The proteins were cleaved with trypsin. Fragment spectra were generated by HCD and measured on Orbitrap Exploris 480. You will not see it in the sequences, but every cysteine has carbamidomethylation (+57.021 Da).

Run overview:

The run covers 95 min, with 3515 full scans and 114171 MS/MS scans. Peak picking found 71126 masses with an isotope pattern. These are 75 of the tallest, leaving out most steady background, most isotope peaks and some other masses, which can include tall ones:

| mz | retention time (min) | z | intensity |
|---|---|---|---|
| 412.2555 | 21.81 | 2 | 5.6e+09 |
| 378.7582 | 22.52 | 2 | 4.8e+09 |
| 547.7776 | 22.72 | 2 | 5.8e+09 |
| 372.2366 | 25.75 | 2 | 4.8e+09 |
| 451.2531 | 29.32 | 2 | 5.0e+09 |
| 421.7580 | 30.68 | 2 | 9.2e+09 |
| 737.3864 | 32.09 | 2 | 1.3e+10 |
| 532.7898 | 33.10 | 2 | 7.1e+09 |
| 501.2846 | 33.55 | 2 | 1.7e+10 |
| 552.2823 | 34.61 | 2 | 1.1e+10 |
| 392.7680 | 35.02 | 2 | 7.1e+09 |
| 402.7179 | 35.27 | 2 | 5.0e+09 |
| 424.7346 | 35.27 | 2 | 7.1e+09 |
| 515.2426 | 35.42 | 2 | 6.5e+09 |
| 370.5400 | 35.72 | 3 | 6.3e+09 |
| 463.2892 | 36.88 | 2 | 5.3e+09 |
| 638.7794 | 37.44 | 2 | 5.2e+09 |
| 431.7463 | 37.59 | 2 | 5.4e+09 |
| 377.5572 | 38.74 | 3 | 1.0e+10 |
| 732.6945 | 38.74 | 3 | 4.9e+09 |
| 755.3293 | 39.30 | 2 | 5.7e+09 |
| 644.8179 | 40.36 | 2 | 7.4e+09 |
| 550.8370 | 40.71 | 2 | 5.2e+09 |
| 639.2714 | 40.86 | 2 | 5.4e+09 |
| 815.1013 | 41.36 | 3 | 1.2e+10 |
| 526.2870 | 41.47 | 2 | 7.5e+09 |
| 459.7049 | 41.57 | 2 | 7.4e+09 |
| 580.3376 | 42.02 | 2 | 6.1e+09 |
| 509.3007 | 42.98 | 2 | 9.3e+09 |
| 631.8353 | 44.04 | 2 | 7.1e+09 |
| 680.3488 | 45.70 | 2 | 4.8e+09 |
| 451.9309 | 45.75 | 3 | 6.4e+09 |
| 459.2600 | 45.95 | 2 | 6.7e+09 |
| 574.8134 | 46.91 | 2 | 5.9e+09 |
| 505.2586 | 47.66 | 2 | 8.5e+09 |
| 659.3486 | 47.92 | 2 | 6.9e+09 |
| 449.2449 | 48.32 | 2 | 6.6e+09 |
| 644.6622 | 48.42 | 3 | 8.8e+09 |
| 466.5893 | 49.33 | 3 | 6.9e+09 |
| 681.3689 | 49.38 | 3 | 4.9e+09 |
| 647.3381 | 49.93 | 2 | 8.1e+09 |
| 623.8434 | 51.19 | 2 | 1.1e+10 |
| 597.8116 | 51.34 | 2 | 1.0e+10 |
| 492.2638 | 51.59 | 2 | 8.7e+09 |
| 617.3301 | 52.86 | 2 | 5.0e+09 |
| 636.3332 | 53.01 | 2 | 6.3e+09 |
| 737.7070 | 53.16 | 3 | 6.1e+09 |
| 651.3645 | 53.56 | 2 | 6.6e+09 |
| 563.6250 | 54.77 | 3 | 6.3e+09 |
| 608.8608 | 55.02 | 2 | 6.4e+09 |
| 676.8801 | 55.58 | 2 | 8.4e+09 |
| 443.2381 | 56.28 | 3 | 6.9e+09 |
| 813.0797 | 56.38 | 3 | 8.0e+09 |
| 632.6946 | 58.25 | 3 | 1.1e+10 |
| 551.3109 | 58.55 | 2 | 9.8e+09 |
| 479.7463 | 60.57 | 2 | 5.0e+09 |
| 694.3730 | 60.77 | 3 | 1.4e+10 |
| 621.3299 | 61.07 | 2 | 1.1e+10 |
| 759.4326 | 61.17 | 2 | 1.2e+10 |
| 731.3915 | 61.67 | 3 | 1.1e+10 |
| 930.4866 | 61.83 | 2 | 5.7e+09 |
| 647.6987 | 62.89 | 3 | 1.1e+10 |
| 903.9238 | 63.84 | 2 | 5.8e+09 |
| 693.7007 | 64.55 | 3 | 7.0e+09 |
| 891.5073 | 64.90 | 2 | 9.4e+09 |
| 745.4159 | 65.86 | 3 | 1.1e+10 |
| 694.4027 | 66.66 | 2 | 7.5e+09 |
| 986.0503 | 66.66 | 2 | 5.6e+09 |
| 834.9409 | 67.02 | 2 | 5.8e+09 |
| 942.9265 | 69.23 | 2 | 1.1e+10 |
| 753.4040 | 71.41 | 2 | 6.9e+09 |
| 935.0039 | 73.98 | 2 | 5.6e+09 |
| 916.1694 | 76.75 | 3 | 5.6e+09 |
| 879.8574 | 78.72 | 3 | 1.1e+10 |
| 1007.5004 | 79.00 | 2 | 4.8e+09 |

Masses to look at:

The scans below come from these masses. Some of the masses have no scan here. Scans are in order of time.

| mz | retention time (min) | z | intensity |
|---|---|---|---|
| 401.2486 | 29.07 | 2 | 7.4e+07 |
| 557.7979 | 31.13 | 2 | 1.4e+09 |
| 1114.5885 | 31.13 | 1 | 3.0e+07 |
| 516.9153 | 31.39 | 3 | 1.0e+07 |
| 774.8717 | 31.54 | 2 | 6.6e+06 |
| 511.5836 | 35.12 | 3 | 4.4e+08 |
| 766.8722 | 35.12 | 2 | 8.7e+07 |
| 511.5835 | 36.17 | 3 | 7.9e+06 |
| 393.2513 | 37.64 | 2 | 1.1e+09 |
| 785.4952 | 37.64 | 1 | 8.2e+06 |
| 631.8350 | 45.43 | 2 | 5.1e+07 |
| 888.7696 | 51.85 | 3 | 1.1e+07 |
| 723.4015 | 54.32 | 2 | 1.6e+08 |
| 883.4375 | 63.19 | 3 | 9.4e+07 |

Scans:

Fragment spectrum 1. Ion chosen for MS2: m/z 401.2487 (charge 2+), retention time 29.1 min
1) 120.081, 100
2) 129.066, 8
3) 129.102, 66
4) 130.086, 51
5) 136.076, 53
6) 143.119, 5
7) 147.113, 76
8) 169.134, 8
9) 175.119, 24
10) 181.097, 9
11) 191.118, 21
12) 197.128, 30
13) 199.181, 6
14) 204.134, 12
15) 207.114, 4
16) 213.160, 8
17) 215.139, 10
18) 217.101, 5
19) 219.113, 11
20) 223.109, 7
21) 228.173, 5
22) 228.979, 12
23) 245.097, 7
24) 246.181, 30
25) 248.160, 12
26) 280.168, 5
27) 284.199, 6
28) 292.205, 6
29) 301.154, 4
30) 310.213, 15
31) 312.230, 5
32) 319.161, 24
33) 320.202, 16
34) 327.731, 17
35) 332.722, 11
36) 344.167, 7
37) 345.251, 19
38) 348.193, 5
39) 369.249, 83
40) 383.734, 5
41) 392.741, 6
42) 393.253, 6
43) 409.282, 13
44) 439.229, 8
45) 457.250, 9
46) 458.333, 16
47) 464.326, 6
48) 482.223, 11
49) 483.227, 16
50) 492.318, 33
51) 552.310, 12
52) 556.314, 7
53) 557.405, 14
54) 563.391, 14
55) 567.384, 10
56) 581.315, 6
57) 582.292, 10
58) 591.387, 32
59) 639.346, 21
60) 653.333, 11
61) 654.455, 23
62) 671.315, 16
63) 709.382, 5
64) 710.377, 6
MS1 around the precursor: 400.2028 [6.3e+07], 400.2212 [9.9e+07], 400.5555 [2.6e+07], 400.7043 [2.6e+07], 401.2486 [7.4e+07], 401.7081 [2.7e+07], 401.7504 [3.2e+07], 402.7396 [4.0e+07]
Call: M(+15.99)PVLVVK [very strong]
Annotated peaks: 129.102 = y1-H2O, 130.086 = y1-NH3, 147.113 = y1, 181.097 = b2-CH4SO, 217.101 = a2, 228.173 = y2-H2O, 245.097 = b2, 246.181 = y2, 280.168 = b3-CH4SO, 310.213 = int PVL, 312.230 = int VLV, 327.731 = y6 2+, 344.167 = b3, 345.251 = y3, 369.249 = parent-CH4SO 2+, 392.741 = parent-NH3 2+, 393.253 = b4-CH4SO, 409.282 = int PVLV, 457.250 = b4, 458.333 = y4, 492.318 = b5-CH4SO, 556.314 = b5, 557.405 = y5, 591.387 = b6-CH4SO, 654.455 = y6

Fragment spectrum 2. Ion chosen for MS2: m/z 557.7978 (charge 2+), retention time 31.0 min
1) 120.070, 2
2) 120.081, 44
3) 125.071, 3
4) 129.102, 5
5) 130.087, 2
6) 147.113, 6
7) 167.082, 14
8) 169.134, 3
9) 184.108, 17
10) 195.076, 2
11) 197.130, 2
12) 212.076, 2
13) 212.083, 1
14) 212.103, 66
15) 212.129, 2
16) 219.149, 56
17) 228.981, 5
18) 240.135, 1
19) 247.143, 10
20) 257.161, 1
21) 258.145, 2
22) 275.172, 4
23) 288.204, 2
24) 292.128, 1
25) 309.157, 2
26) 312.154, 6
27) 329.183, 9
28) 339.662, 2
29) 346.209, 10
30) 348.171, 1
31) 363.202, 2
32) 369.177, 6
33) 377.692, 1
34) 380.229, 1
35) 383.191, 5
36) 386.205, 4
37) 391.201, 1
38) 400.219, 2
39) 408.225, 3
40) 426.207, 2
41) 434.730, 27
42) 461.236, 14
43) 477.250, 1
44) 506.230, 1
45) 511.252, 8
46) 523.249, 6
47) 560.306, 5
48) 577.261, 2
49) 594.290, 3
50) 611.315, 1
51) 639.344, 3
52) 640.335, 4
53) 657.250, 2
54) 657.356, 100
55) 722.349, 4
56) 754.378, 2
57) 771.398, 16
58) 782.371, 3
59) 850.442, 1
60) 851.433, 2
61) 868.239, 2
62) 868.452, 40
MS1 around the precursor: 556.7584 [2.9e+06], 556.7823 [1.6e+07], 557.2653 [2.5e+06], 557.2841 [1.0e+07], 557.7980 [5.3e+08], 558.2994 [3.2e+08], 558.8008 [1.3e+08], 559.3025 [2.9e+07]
Call: FVPNPVDAQK [very strong]
Annotated peaks: 120.081 = Imm-F, 129.102 = y1-H2O, 130.087 = y1-NH3, 147.113 = y1, 169.134 = int VP-CO, 184.108 = int PN-CO, 197.130 = int VP, 212.103 = int PN, 219.149 = a2, 247.143 = b2, 257.161 = y2-H2O, 258.145 = y2-NH3, 275.172 = y2, 309.157 = int PNP, 312.154 = int PVD, 329.183 = y6 2+, 346.209 = y3, 377.692 = y7-NH3 2+, 383.191 = int PVDA, 386.205 = y7 2+, 408.225 = int VPNP, 434.730 = y8 2+, 461.236 = y4, 511.252 = int PVDAQ, 523.249 = int PNPVD, 560.306 = y5, 594.290 = int PNPVDA, 639.344 = y6-H2O, 640.335 = y6-NH3, 657.356 = y6, 754.378 = y7-NH3, 771.398 = y7, 850.442 = y8-H2O, 851.433 = y8-NH3, 868.452 = y8

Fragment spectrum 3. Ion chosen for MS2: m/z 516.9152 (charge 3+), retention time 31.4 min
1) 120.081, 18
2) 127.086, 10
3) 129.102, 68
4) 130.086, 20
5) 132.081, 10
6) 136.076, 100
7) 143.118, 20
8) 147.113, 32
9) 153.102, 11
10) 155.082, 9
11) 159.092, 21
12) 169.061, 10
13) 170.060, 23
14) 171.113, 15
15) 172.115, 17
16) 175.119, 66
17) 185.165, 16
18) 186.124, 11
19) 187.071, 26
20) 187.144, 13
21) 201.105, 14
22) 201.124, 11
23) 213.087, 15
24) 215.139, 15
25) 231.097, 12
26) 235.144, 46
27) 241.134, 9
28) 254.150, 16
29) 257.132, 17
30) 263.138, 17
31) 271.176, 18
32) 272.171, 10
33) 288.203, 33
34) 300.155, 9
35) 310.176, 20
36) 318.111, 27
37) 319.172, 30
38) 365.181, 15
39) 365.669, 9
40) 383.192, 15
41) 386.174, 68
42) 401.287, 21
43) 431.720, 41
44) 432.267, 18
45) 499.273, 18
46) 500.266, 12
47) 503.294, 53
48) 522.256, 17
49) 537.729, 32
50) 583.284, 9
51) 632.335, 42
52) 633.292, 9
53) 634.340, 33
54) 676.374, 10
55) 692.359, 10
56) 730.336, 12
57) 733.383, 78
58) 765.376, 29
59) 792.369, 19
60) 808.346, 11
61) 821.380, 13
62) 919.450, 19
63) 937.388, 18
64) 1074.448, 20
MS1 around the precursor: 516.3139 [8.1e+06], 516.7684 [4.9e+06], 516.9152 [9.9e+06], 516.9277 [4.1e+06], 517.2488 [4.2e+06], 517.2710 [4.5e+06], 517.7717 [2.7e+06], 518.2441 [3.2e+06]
Call: VYVIHEW(+15.99)DDTQK [very weak]
Annotated peaks: 129.102 = y1-H2O, 130.086 = y1-NH3, 136.076 = Imm-Y, 147.113 = y1, 159.092 = Imm-W, 235.144 = a2, 263.138 = b2, 537.729 = y8 2+, 808.346 = y6, 937.388 = y7, 1074.448 = y8

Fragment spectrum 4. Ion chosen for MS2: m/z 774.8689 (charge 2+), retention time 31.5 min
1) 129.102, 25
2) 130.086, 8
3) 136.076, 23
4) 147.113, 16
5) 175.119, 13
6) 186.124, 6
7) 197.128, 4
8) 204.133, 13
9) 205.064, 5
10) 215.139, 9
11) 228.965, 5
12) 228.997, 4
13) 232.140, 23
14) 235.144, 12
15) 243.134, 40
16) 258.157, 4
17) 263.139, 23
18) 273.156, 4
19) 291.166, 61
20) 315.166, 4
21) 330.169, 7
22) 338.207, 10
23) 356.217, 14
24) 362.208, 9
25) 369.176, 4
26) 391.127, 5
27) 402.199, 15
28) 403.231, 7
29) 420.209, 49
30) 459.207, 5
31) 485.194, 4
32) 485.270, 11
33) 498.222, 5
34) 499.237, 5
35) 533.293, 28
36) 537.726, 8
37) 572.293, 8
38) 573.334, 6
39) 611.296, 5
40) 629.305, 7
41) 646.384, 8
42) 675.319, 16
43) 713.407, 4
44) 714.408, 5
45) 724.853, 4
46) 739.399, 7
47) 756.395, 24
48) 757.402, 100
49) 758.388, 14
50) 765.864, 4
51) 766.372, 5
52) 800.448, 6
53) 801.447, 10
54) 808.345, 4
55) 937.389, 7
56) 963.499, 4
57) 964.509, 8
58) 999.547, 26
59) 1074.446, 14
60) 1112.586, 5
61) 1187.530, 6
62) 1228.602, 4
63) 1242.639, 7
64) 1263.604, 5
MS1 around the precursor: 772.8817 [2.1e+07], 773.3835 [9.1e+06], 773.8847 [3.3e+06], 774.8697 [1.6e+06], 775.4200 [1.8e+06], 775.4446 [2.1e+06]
Call: VYVIHEW(+15.99)DDTQK [weak]
Annotated peaks: 129.102 = y1-H2O, 130.086 = y1-NH3, 136.076 = Imm-Y, 147.113 = y1, 235.144 = a2, 263.139 = b2, 362.208 = b3, 537.726 = y8 2+, 765.864 = parent-H2O 2+, 766.372 = parent-H2O 2+ 13C, 808.345 = y6, 937.389 = y7, 1074.446 = y8, 1187.530 = y9

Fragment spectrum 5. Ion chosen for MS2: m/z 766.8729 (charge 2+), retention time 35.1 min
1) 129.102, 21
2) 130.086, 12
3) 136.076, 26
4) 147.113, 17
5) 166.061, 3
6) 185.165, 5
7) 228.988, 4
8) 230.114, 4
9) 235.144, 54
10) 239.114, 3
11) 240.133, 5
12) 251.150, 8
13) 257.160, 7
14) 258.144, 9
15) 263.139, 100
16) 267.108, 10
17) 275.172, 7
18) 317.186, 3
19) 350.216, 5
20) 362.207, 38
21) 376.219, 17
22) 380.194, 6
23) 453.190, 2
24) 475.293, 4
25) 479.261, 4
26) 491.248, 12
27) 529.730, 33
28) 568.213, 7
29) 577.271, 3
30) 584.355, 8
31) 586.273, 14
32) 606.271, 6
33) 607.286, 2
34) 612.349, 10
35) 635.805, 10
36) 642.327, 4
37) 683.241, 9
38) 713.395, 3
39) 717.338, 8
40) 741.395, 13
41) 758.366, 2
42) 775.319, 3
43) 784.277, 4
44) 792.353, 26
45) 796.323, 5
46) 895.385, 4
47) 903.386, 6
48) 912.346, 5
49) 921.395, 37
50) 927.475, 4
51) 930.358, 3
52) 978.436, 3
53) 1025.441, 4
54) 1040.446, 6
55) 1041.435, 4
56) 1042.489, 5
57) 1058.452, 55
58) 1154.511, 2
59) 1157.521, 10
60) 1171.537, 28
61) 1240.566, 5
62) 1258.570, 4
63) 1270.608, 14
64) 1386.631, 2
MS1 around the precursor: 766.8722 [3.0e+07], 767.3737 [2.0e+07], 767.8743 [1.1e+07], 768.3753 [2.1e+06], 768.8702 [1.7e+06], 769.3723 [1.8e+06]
Call: VYVIHEWDDTQK [very strong]
Annotated peaks: 129.102 = y1-H2O, 130.086 = y1-NH3, 136.076 = Imm-Y, 147.113 = y1, 230.114 = int TQ, 235.144 = a2, 239.114 = int HE-CO, 251.150 = int IH, 257.160 = y2-H2O, 258.144 = y2-NH3, 263.139 = b2, 267.108 = int HE, 275.172 = y2, 350.216 = int VIH, 362.207 = b3, 376.219 = y3, 380.194 = int IHE, 453.190 = int HEW, 475.293 = b4, 479.261 = int VIHE, 491.248 = y4, 529.730 = y8 2+, 568.213 = int HEWD, 577.271 = y9-H2O 2+, 584.355 = a5, 586.273 = y9 2+, 606.271 = y5, 612.349 = b5, 635.805 = y10 2+, 713.395 = a6, 717.338 = y11 2+, 741.395 = b6, 758.366 = parent-NH3 2+, 775.319 = y6-NH3, 792.353 = y6, 903.386 = y7-H2O, 921.395 = y7, 927.475 = b7, 1040.446 = y8-H2O, 1041.435 = y8-NH3, 1042.489 = b8, 1058.452 = y8, 1154.511 = y9-NH3, 1157.521 = b9, 1171.537 = y9, 1240.566 = b10-H2O, 1258.570 = b10, 1270.608 = y10, 1386.631 = b11

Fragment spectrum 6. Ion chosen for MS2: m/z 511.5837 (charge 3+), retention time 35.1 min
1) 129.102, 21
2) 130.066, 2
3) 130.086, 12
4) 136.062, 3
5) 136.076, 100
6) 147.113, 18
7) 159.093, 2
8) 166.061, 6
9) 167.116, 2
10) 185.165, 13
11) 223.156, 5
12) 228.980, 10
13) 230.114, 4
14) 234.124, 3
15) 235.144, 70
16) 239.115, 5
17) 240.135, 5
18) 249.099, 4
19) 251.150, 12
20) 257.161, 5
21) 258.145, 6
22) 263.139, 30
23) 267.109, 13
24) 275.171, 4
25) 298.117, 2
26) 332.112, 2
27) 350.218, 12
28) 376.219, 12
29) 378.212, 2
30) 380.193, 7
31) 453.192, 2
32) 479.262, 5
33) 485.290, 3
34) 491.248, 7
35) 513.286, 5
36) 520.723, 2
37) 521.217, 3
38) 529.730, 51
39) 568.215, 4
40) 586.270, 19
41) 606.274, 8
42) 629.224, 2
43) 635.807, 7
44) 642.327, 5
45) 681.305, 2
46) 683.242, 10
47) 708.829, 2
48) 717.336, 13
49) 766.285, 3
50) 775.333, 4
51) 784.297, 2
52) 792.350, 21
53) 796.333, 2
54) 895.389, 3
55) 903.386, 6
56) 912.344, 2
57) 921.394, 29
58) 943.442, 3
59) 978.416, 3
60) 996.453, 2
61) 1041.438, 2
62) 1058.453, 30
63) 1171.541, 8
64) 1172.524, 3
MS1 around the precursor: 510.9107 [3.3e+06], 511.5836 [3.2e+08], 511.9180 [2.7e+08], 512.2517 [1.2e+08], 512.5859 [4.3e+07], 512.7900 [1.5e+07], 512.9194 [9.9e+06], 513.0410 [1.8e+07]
Same neutral mass as scan 5, in a different charge state and at about the same time. Shared peaks include scan 5's y6, y7, y8, y8 2+, y9, y9 2+, y10 2+ and y11 2+.
Call: VYVIHEWDDTQK [very strong]
Annotated peaks: 129.102 = y1-H2O, 130.086 = y1-NH3, 136.076 = Imm-Y, 147.113 = y1, 159.093 = Imm-W, 223.156 = int IH-CO, 230.114 = int TQ, 235.144 = a2, 239.115 = int HE-CO, 249.099 = int HE-H2O, 251.150 = int IH, 257.161 = y2-H2O, 258.145 = y2-NH3, 263.139 = b2, 267.109 = int HE, 275.171 = y2, 332.112 = int DDT, 350.218 = int VIH, 376.219 = y3, 380.193 = int IHE, 453.192 = int HEW, 479.262 = int VIHE, 491.248 = y4, 513.286 = int YVIH, 520.723 = y8-H2O 2+, 521.217 = y8-NH3 2+, 529.730 = y8 2+, 568.215 = int HEWD, 586.270 = y9 2+, 606.274 = y5, 635.807 = y10 2+, 708.829 = y11-NH3 2+, 717.336 = y11 2+, 775.333 = y6-NH3, 792.350 = y6, 903.386 = y7-H2O, 921.394 = y7, 1058.453 = y8, 1171.541 = y9

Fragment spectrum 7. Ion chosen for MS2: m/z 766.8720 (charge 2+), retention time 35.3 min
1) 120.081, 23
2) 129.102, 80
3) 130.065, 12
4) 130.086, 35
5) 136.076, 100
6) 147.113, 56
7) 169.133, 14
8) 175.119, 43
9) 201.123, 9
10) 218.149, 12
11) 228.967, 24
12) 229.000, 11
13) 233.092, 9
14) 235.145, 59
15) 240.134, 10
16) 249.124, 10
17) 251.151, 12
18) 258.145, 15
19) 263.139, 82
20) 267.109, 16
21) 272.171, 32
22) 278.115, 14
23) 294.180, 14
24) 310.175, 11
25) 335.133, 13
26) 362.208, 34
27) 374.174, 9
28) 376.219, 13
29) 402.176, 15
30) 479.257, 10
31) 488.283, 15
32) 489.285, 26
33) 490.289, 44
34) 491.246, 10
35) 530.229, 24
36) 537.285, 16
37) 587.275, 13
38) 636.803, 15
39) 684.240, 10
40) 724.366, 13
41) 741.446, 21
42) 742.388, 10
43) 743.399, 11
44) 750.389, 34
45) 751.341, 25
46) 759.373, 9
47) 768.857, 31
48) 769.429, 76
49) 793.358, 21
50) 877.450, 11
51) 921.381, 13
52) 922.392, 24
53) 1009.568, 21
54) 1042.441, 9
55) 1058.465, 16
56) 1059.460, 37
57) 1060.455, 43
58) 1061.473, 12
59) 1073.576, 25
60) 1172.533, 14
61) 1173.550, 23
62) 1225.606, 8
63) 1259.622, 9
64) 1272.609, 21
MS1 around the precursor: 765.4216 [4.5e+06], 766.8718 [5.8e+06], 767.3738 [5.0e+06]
The same neutral mass as scan 6, at another charge and at about the same time. The peaks in common include scan 6's b2, y1, y3 and y4.
Call: VYVIHEWDDTQK [very strong]
Annotated peaks: 129.102 = y1-H2O, 130.086 = y1-NH3, 136.076 = Imm-Y, 147.113 = y1, 235.145 = a2, 258.145 = y2-NH3, 263.139 = b2, 362.208 = b3, 376.219 = y3, 491.246 = y4

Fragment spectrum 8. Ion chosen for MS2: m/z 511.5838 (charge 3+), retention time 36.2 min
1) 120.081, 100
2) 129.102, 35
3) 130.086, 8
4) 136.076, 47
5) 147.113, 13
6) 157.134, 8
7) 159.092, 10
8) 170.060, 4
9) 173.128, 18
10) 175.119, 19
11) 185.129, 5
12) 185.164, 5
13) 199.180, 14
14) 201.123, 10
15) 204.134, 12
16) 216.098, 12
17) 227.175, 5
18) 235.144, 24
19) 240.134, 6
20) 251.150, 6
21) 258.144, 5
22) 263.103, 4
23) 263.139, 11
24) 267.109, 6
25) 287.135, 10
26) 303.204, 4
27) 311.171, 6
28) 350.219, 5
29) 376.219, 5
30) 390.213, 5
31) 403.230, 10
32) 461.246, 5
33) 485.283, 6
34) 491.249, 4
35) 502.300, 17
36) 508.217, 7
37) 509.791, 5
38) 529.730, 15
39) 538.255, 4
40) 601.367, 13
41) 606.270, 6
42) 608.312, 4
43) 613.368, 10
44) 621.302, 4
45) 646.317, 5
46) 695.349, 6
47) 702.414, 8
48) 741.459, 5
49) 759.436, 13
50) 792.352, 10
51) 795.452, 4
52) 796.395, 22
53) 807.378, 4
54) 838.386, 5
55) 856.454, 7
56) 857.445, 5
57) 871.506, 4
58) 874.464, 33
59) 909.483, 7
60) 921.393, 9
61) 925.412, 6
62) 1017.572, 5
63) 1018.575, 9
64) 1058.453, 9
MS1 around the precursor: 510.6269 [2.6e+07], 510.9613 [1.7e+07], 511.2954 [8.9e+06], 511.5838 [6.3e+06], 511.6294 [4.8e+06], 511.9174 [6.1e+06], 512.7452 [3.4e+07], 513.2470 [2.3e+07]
Same neutral mass as scan 7, at another charge. The peaks in common include that scan's b2, y1, y3 and y4.
Call: VYVIHEWDDTQK [very strong]
Annotated peaks: 129.102 = y1-H2O, 130.086 = y1-NH3, 136.076 = Imm-Y, 147.113 = y1, 159.092 = Imm-W, 235.144 = a2, 258.144 = y2-NH3, 263.139 = b2, 350.219 = int VIH, 376.219 = y3, 491.249 = y4, 529.730 = y8 2+, 606.270 = y5, 792.352 = y6, 921.393 = y7, 1058.453 = y8

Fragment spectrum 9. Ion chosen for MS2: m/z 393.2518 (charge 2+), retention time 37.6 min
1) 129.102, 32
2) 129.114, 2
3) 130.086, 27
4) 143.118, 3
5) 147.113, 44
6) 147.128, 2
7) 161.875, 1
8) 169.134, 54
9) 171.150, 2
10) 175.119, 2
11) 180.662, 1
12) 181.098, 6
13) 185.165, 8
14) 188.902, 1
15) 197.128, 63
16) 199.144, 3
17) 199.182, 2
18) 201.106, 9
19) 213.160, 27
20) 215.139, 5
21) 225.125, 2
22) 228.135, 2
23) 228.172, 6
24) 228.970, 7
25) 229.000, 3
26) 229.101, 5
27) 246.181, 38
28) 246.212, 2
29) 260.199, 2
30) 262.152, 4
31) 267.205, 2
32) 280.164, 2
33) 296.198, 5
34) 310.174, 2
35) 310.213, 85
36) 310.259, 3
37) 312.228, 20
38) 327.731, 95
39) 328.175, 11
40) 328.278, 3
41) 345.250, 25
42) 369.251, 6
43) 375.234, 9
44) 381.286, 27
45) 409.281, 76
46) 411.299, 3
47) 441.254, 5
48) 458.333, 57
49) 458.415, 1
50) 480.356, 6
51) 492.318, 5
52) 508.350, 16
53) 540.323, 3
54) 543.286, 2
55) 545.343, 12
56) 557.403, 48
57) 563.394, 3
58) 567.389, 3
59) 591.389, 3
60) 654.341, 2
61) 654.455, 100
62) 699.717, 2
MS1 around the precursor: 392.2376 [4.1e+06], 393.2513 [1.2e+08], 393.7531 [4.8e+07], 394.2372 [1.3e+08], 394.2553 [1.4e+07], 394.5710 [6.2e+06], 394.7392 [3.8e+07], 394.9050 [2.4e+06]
Relative to scan 1, the neutral mass is about 15.99 Da lighter. Recurring here: scan 1's y1, y2, y3, y4, y5, y6 and y6 2+. Shifted by that mass: scan 1's b2 to 229.101, b4 to 441.254, b5 to 540.323.
Call: MPVLVVK [very strong]
Annotated peaks: 129.102 = y1-H2O, 130.086 = y1-NH3, 147.113 = y1, 169.134 = int PV-CO, 171.150 = int VV-CO, 185.165 = int VL-CO, 197.128 = int PV, 199.144 = int VV, 201.106 = a2, 213.160 = int VL, 228.172 = y2-H2O, 229.101 = b2, 246.181 = y2, 310.213 = int PVL, 312.228 = int VLV, 327.731 = y6 2+, 345.250 = y3, 409.281 = int PVLV, 411.299 = int VLVV, 441.254 = b4, 458.333 = y4, 508.350 = int PVLVV, 540.323 = b5, 557.403 = y5, 654.455 = y6

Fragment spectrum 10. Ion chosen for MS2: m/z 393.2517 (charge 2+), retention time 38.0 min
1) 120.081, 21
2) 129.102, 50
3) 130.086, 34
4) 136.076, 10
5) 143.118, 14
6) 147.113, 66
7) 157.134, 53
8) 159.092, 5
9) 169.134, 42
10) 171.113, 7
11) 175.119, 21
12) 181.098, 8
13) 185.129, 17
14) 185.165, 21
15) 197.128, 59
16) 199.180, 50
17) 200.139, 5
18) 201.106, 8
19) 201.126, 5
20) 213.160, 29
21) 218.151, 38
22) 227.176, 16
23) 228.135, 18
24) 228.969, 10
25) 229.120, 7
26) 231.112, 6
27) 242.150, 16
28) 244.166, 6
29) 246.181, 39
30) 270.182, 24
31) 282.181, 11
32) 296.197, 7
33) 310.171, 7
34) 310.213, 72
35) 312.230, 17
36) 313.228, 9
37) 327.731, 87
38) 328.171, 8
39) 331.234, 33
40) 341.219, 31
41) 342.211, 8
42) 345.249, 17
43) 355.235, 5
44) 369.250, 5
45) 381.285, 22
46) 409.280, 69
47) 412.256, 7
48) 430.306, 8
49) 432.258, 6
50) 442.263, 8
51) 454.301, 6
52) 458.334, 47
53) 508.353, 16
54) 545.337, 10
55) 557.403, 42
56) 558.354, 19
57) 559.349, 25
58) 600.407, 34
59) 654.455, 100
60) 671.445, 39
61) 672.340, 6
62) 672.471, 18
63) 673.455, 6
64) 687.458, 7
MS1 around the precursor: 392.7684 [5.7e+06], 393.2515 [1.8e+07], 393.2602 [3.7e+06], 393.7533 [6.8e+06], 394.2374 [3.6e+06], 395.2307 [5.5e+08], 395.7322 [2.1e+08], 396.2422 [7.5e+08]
The same precursor as scan 9 and at about the same time. Shared peaks include that scan's y1, y2, y3, y4, y5, y6 and y6 2+.
Call: MPVLVVK [very strong]
Annotated peaks: 129.102 = y1-H2O, 130.086 = y1-NH3, 147.113 = y1, 201.106 = a2, 246.181 = y2, 310.213 = int PVL, 312.230 = int VLV, 327.731 = y6 2+, 328.171 = b3, 345.249 = y3, 409.280 = int PVLV, 458.334 = y4, 508.353 = int PVLVV, 557.403 = y5, 654.455 = y6

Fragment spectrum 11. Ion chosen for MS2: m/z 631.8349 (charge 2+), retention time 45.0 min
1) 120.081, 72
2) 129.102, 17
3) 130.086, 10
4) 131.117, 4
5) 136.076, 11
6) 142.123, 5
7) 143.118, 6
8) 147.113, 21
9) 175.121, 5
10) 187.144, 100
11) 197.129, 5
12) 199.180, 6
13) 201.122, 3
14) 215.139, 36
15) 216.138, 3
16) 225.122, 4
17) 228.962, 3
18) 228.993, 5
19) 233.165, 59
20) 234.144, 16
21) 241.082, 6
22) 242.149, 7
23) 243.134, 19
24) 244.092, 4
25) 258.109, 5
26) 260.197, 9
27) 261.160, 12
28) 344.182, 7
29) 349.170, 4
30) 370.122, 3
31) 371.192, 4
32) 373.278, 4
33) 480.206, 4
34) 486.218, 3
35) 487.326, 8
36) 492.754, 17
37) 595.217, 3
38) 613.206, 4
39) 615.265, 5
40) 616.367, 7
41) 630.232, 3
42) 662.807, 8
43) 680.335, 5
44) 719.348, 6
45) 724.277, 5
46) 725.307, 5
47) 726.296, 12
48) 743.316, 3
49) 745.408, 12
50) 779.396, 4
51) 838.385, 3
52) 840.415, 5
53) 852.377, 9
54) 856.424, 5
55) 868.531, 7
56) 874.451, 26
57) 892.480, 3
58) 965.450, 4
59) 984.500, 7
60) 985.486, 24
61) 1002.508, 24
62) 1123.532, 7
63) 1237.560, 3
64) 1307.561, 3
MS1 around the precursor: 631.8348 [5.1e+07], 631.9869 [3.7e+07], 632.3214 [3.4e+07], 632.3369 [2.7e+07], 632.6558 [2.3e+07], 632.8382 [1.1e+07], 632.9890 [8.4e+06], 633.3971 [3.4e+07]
Call: FLQEEENIIK [very strong]
Annotated peaks: 120.081 = Imm-F, 129.102 = y1-H2O, 130.086 = y1-NH3, 147.113 = y1, 233.165 = a2, 242.149 = int LQ, 244.092 = int EN, 258.109 = int QE, 260.197 = y2, 261.160 = b2, 371.192 = int LQE, 373.278 = y3, 486.218 = int EENI, 487.326 = y4, 492.754 = y8-H2O 2+, 616.367 = y5, 745.408 = y6, 874.451 = y7, 984.500 = y8-H2O, 985.486 = y8-NH3, 1002.508 = y8
Likely co-fragmented peptide: TIELISNGTIKEDMDSK (3+, m/z 631.99): 215.139 = b2, 234.144 = y2, 344.182 = b3, 349.170 = y3, 724.277 = y6, 852.377 = y7, 1123.532 = y10

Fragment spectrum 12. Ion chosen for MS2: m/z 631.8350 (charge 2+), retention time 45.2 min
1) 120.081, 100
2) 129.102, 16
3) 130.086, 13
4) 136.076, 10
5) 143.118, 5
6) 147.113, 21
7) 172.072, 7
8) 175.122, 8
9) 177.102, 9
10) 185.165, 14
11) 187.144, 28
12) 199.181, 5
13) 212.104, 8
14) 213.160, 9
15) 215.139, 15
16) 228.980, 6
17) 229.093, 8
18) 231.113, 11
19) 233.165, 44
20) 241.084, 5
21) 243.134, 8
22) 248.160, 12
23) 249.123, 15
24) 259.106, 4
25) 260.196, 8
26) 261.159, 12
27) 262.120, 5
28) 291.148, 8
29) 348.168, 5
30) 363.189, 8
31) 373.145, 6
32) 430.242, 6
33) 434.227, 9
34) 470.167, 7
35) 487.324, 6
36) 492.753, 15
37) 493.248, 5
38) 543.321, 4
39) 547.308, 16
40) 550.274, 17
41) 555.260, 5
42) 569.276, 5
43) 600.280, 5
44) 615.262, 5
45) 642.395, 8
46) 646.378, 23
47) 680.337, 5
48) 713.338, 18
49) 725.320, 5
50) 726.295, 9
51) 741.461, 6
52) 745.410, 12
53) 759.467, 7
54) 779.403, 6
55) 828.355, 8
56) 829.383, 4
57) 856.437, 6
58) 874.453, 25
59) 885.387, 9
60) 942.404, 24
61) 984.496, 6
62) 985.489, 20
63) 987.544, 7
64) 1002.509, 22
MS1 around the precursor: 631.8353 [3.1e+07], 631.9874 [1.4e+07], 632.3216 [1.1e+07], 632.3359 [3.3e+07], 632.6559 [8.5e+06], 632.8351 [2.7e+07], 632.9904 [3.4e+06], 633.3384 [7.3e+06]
Same precursor as scan 11 and at about the same time. Shared peaks include scan 11's b2, y1, y2, y4, y6, y7 and y8.
Call: FLQEEENIIK [very strong]
Annotated peaks: 120.081 = Imm-F, 129.102 = y1-H2O, 130.086 = y1-NH3, 147.113 = y1, 233.165 = a2, 260.196 = y2, 261.159 = b2, 487.324 = y4, 492.753 = y8-H2O 2+, 493.248 = y8-NH3 2+, 745.410 = y6, 856.437 = y7-H2O, 874.453 = y7, 984.496 = y8-H2O, 985.489 = y8-NH3, 1002.509 = y8
Likely co-fragmented peptide: EFNNIVLADTK (2+, m/z 632.33): 248.160 = y2, 363.189 = y3, 434.227 = y4, 547.308 = y5, 646.378 = y6, 759.467 = y7, 987.544 = y9

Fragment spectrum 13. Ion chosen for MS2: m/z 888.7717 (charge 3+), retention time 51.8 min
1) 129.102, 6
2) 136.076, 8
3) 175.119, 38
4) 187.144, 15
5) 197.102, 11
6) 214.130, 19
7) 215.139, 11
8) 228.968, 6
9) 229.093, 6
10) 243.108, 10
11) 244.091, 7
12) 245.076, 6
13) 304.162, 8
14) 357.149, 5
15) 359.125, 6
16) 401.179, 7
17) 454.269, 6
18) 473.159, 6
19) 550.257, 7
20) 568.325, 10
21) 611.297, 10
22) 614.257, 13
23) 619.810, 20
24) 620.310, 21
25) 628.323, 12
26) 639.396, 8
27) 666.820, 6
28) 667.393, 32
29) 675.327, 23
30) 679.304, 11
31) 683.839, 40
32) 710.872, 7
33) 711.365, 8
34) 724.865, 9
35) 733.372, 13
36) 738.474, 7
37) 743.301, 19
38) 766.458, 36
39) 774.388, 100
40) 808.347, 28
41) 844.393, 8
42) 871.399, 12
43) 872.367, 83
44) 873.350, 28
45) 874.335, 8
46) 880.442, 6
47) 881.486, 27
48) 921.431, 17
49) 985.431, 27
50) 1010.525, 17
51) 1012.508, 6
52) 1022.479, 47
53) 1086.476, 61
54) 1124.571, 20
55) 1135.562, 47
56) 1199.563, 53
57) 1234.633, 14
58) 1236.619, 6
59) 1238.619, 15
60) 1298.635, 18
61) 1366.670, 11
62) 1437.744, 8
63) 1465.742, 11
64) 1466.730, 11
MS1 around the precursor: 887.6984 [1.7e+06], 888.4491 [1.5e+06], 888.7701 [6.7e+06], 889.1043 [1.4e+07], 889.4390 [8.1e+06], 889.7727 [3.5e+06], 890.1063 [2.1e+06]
Call: GRPGSLVVDENNQVITIEEYM(+15.99)ER [very strong]
Annotated peaks: 136.076 = Imm-Y, 175.119 = y1, 187.144 = int IT-CO, 197.102 = b2-NH3, 214.130 = b2, 215.139 = int IT, 229.093 = int NN, 243.108 = int NQ, 244.091 = int EN, 245.076 = int DE, 304.162 = y2, 357.149 = int NNQ, 454.269 = int PGSLV, 473.159 = int DENN, 568.325 = b6, 611.297 = b12-NH3 2+, 614.257 = y4, 619.810 = b12 2+, 620.310 = b12 2+ 13C, 639.396 = a7, 667.393 = b7, 675.327 = b13-NH3 2+, 679.304 = y5-CH4SO, 683.839 = b13 2+, 724.865 = b14-NH3 2+, 733.372 = b14 2+, 743.301 = y5, 766.458 = b8, 808.347 = y6-CH4SO, 881.486 = b9, 921.431 = y7-CH4SO, 985.431 = y7, 1010.525 = b10, 1022.479 = y8-CH4SO, 1086.476 = y8, 1124.571 = b11, 1135.562 = y9-CH4SO, 1199.563 = y9, 1234.633 = y10-CH4SO, 1238.619 = b12, 1298.635 = y10, 1366.670 = b13, 1437.744 = a14, 1465.742 = b14

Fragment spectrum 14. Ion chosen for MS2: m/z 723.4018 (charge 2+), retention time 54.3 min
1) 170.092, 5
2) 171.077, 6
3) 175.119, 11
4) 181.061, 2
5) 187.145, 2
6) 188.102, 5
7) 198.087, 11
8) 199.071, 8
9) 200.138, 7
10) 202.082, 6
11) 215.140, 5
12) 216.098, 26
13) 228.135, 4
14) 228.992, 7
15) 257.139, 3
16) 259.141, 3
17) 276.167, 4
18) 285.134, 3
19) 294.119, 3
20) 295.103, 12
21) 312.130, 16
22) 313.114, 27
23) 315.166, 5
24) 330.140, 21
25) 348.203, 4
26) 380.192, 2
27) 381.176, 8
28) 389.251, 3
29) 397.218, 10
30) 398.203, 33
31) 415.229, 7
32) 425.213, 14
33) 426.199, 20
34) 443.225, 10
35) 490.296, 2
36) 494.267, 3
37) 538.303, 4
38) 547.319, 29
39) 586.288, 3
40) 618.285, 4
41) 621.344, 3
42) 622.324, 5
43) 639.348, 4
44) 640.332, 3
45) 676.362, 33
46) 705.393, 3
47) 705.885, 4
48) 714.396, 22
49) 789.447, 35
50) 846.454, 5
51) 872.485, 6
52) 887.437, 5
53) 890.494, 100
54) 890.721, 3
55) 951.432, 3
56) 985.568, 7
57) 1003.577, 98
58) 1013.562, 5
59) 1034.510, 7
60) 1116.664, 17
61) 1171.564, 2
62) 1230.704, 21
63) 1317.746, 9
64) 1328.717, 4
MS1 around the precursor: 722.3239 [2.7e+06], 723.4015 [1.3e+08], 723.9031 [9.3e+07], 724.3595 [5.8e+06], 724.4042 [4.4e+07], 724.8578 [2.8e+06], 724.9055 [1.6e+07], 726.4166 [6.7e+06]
Call: QSNILTIEGTLTR [very strong]
Annotated peaks: 175.119 = y1, 187.145 = int LT-CO, 188.102 = a2, 198.087 = b2-H2O, 199.071 = b2-NH3, 200.138 = int NI-CO, 202.082 = int SN, 215.140 = int LT, 216.098 = b2, 228.135 = int NI, 259.141 = y2-NH3, 276.167 = y2, 312.130 = b3-H2O, 313.114 = b3-NH3, 315.166 = int SNI, 330.140 = b3, 389.251 = y3, 415.229 = a4, 425.213 = b4-H2O, 426.199 = b4-NH3, 443.225 = b4, 490.296 = y4, 538.303 = b5-H2O, 547.319 = y5, 639.348 = b6-H2O, 640.332 = b6-NH3, 676.362 = y6, 714.396 = parent-H2O 2+, 789.447 = y7, 872.485 = y8-H2O, 890.494 = y8, 985.568 = y9-H2O, 1003.577 = y9, 1116.664 = y10, 1230.704 = y11, 1317.746 = y12

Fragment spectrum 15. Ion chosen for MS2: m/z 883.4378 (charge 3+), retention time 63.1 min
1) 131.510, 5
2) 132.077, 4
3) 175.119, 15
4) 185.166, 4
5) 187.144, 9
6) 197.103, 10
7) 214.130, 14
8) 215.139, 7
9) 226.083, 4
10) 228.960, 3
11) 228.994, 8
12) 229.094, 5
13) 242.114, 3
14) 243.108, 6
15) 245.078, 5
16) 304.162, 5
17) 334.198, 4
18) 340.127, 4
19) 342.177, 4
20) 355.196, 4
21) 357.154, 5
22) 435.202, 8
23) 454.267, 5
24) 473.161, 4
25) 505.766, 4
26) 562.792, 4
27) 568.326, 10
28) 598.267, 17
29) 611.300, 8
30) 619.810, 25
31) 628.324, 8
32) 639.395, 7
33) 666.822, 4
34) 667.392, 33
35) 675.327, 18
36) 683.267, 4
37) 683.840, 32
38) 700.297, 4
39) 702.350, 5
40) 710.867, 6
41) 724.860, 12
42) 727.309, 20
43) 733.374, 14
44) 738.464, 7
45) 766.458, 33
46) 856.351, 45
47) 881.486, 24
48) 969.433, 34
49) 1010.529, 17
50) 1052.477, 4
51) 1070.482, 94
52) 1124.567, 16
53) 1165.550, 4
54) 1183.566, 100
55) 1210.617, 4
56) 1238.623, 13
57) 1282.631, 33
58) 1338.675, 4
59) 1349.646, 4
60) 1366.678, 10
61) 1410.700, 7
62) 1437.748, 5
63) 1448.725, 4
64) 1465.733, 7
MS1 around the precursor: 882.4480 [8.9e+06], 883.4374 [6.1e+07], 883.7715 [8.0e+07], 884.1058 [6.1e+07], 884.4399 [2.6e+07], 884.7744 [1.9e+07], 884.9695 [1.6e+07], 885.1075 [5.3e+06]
Relative to scan 13, this peptide measures about 16.00 Da lighter. Shared peaks include scan 13's b12, b12 2+, b13, b13 2+, b14, b14 2+, y1 and y2. Moved by the same mass: that scan's y4 to 598.267, y5 to 727.309, y7 to 969.433, y8 to 1070.482, y9 to 1183.566.
Call: GRPGSLVVDENNQVITIEEYMER [very strong]
Annotated peaks: 175.119 = y1, 187.144 = int IT-CO, 197.103 = b2-NH3, 214.130 = b2, 215.139 = int IT, 229.094 = int NN, 242.114 = int PGS, 243.108 = int NQ, 245.078 = int DE, 304.162 = y2, 334.198 = b7 2+, 342.177 = int NQV, 355.196 = int PGSL, 357.154 = int NNQ, 435.202 = y3, 454.267 = int PGSLV, 473.161 = int DENN, 505.766 = b10 2+, 562.792 = b11 2+, 568.326 = b6, 598.267 = y4, 611.300 = b12-NH3 2+, 619.810 = b12 2+, 639.395 = a7, 667.392 = b7, 675.327 = b13-NH3 2+, 683.840 = b13 2+, 724.860 = b14-NH3 2+, 727.309 = y5, 733.374 = b14 2+, 738.464 = a8, 766.458 = b8, 856.351 = y6, 881.486 = b9, 969.433 = y7, 1010.529 = b10, 1052.477 = y8-H2O, 1070.482 = y8, 1124.567 = b11, 1165.550 = y9-H2O, 1183.566 = y9, 1210.617 = a12, 1238.623 = b12, 1282.631 = y10, 1338.675 = a13, 1349.646 = b13-NH3, 1366.678 = b13, 1410.700 = y11, 1437.748 = a14, 1448.725 = b14-NH3, 1465.733 = b14

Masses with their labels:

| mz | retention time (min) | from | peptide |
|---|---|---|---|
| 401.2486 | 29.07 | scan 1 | M(+15.99)PVLVVK |
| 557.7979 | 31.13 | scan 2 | FVPNPVDAQK |
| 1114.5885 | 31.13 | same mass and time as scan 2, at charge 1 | FVPNPVDAQK |
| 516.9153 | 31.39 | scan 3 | VYVIHEW(+15.99)DDTQK (only a guess) |
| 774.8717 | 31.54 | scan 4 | VYVIHEW(+15.99)DDTQK (only a guess) |
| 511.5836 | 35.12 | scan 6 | VYVIHEWDDTQK |
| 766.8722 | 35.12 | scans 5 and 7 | VYVIHEWDDTQK |
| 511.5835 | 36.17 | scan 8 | VYVIHEWDDTQK |
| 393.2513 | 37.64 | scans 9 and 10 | MPVLVVK |
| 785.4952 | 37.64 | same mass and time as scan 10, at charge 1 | MPVLVVK |
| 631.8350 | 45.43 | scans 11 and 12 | FLQEEENIIK |
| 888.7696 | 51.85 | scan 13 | GRPGSLVVDENNQVITIEEYM(+15.99)ER |
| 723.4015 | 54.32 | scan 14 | QSNILTIEGTLTR |
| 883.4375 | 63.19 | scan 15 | GRPGSLVVDENNQVITIEEYMER |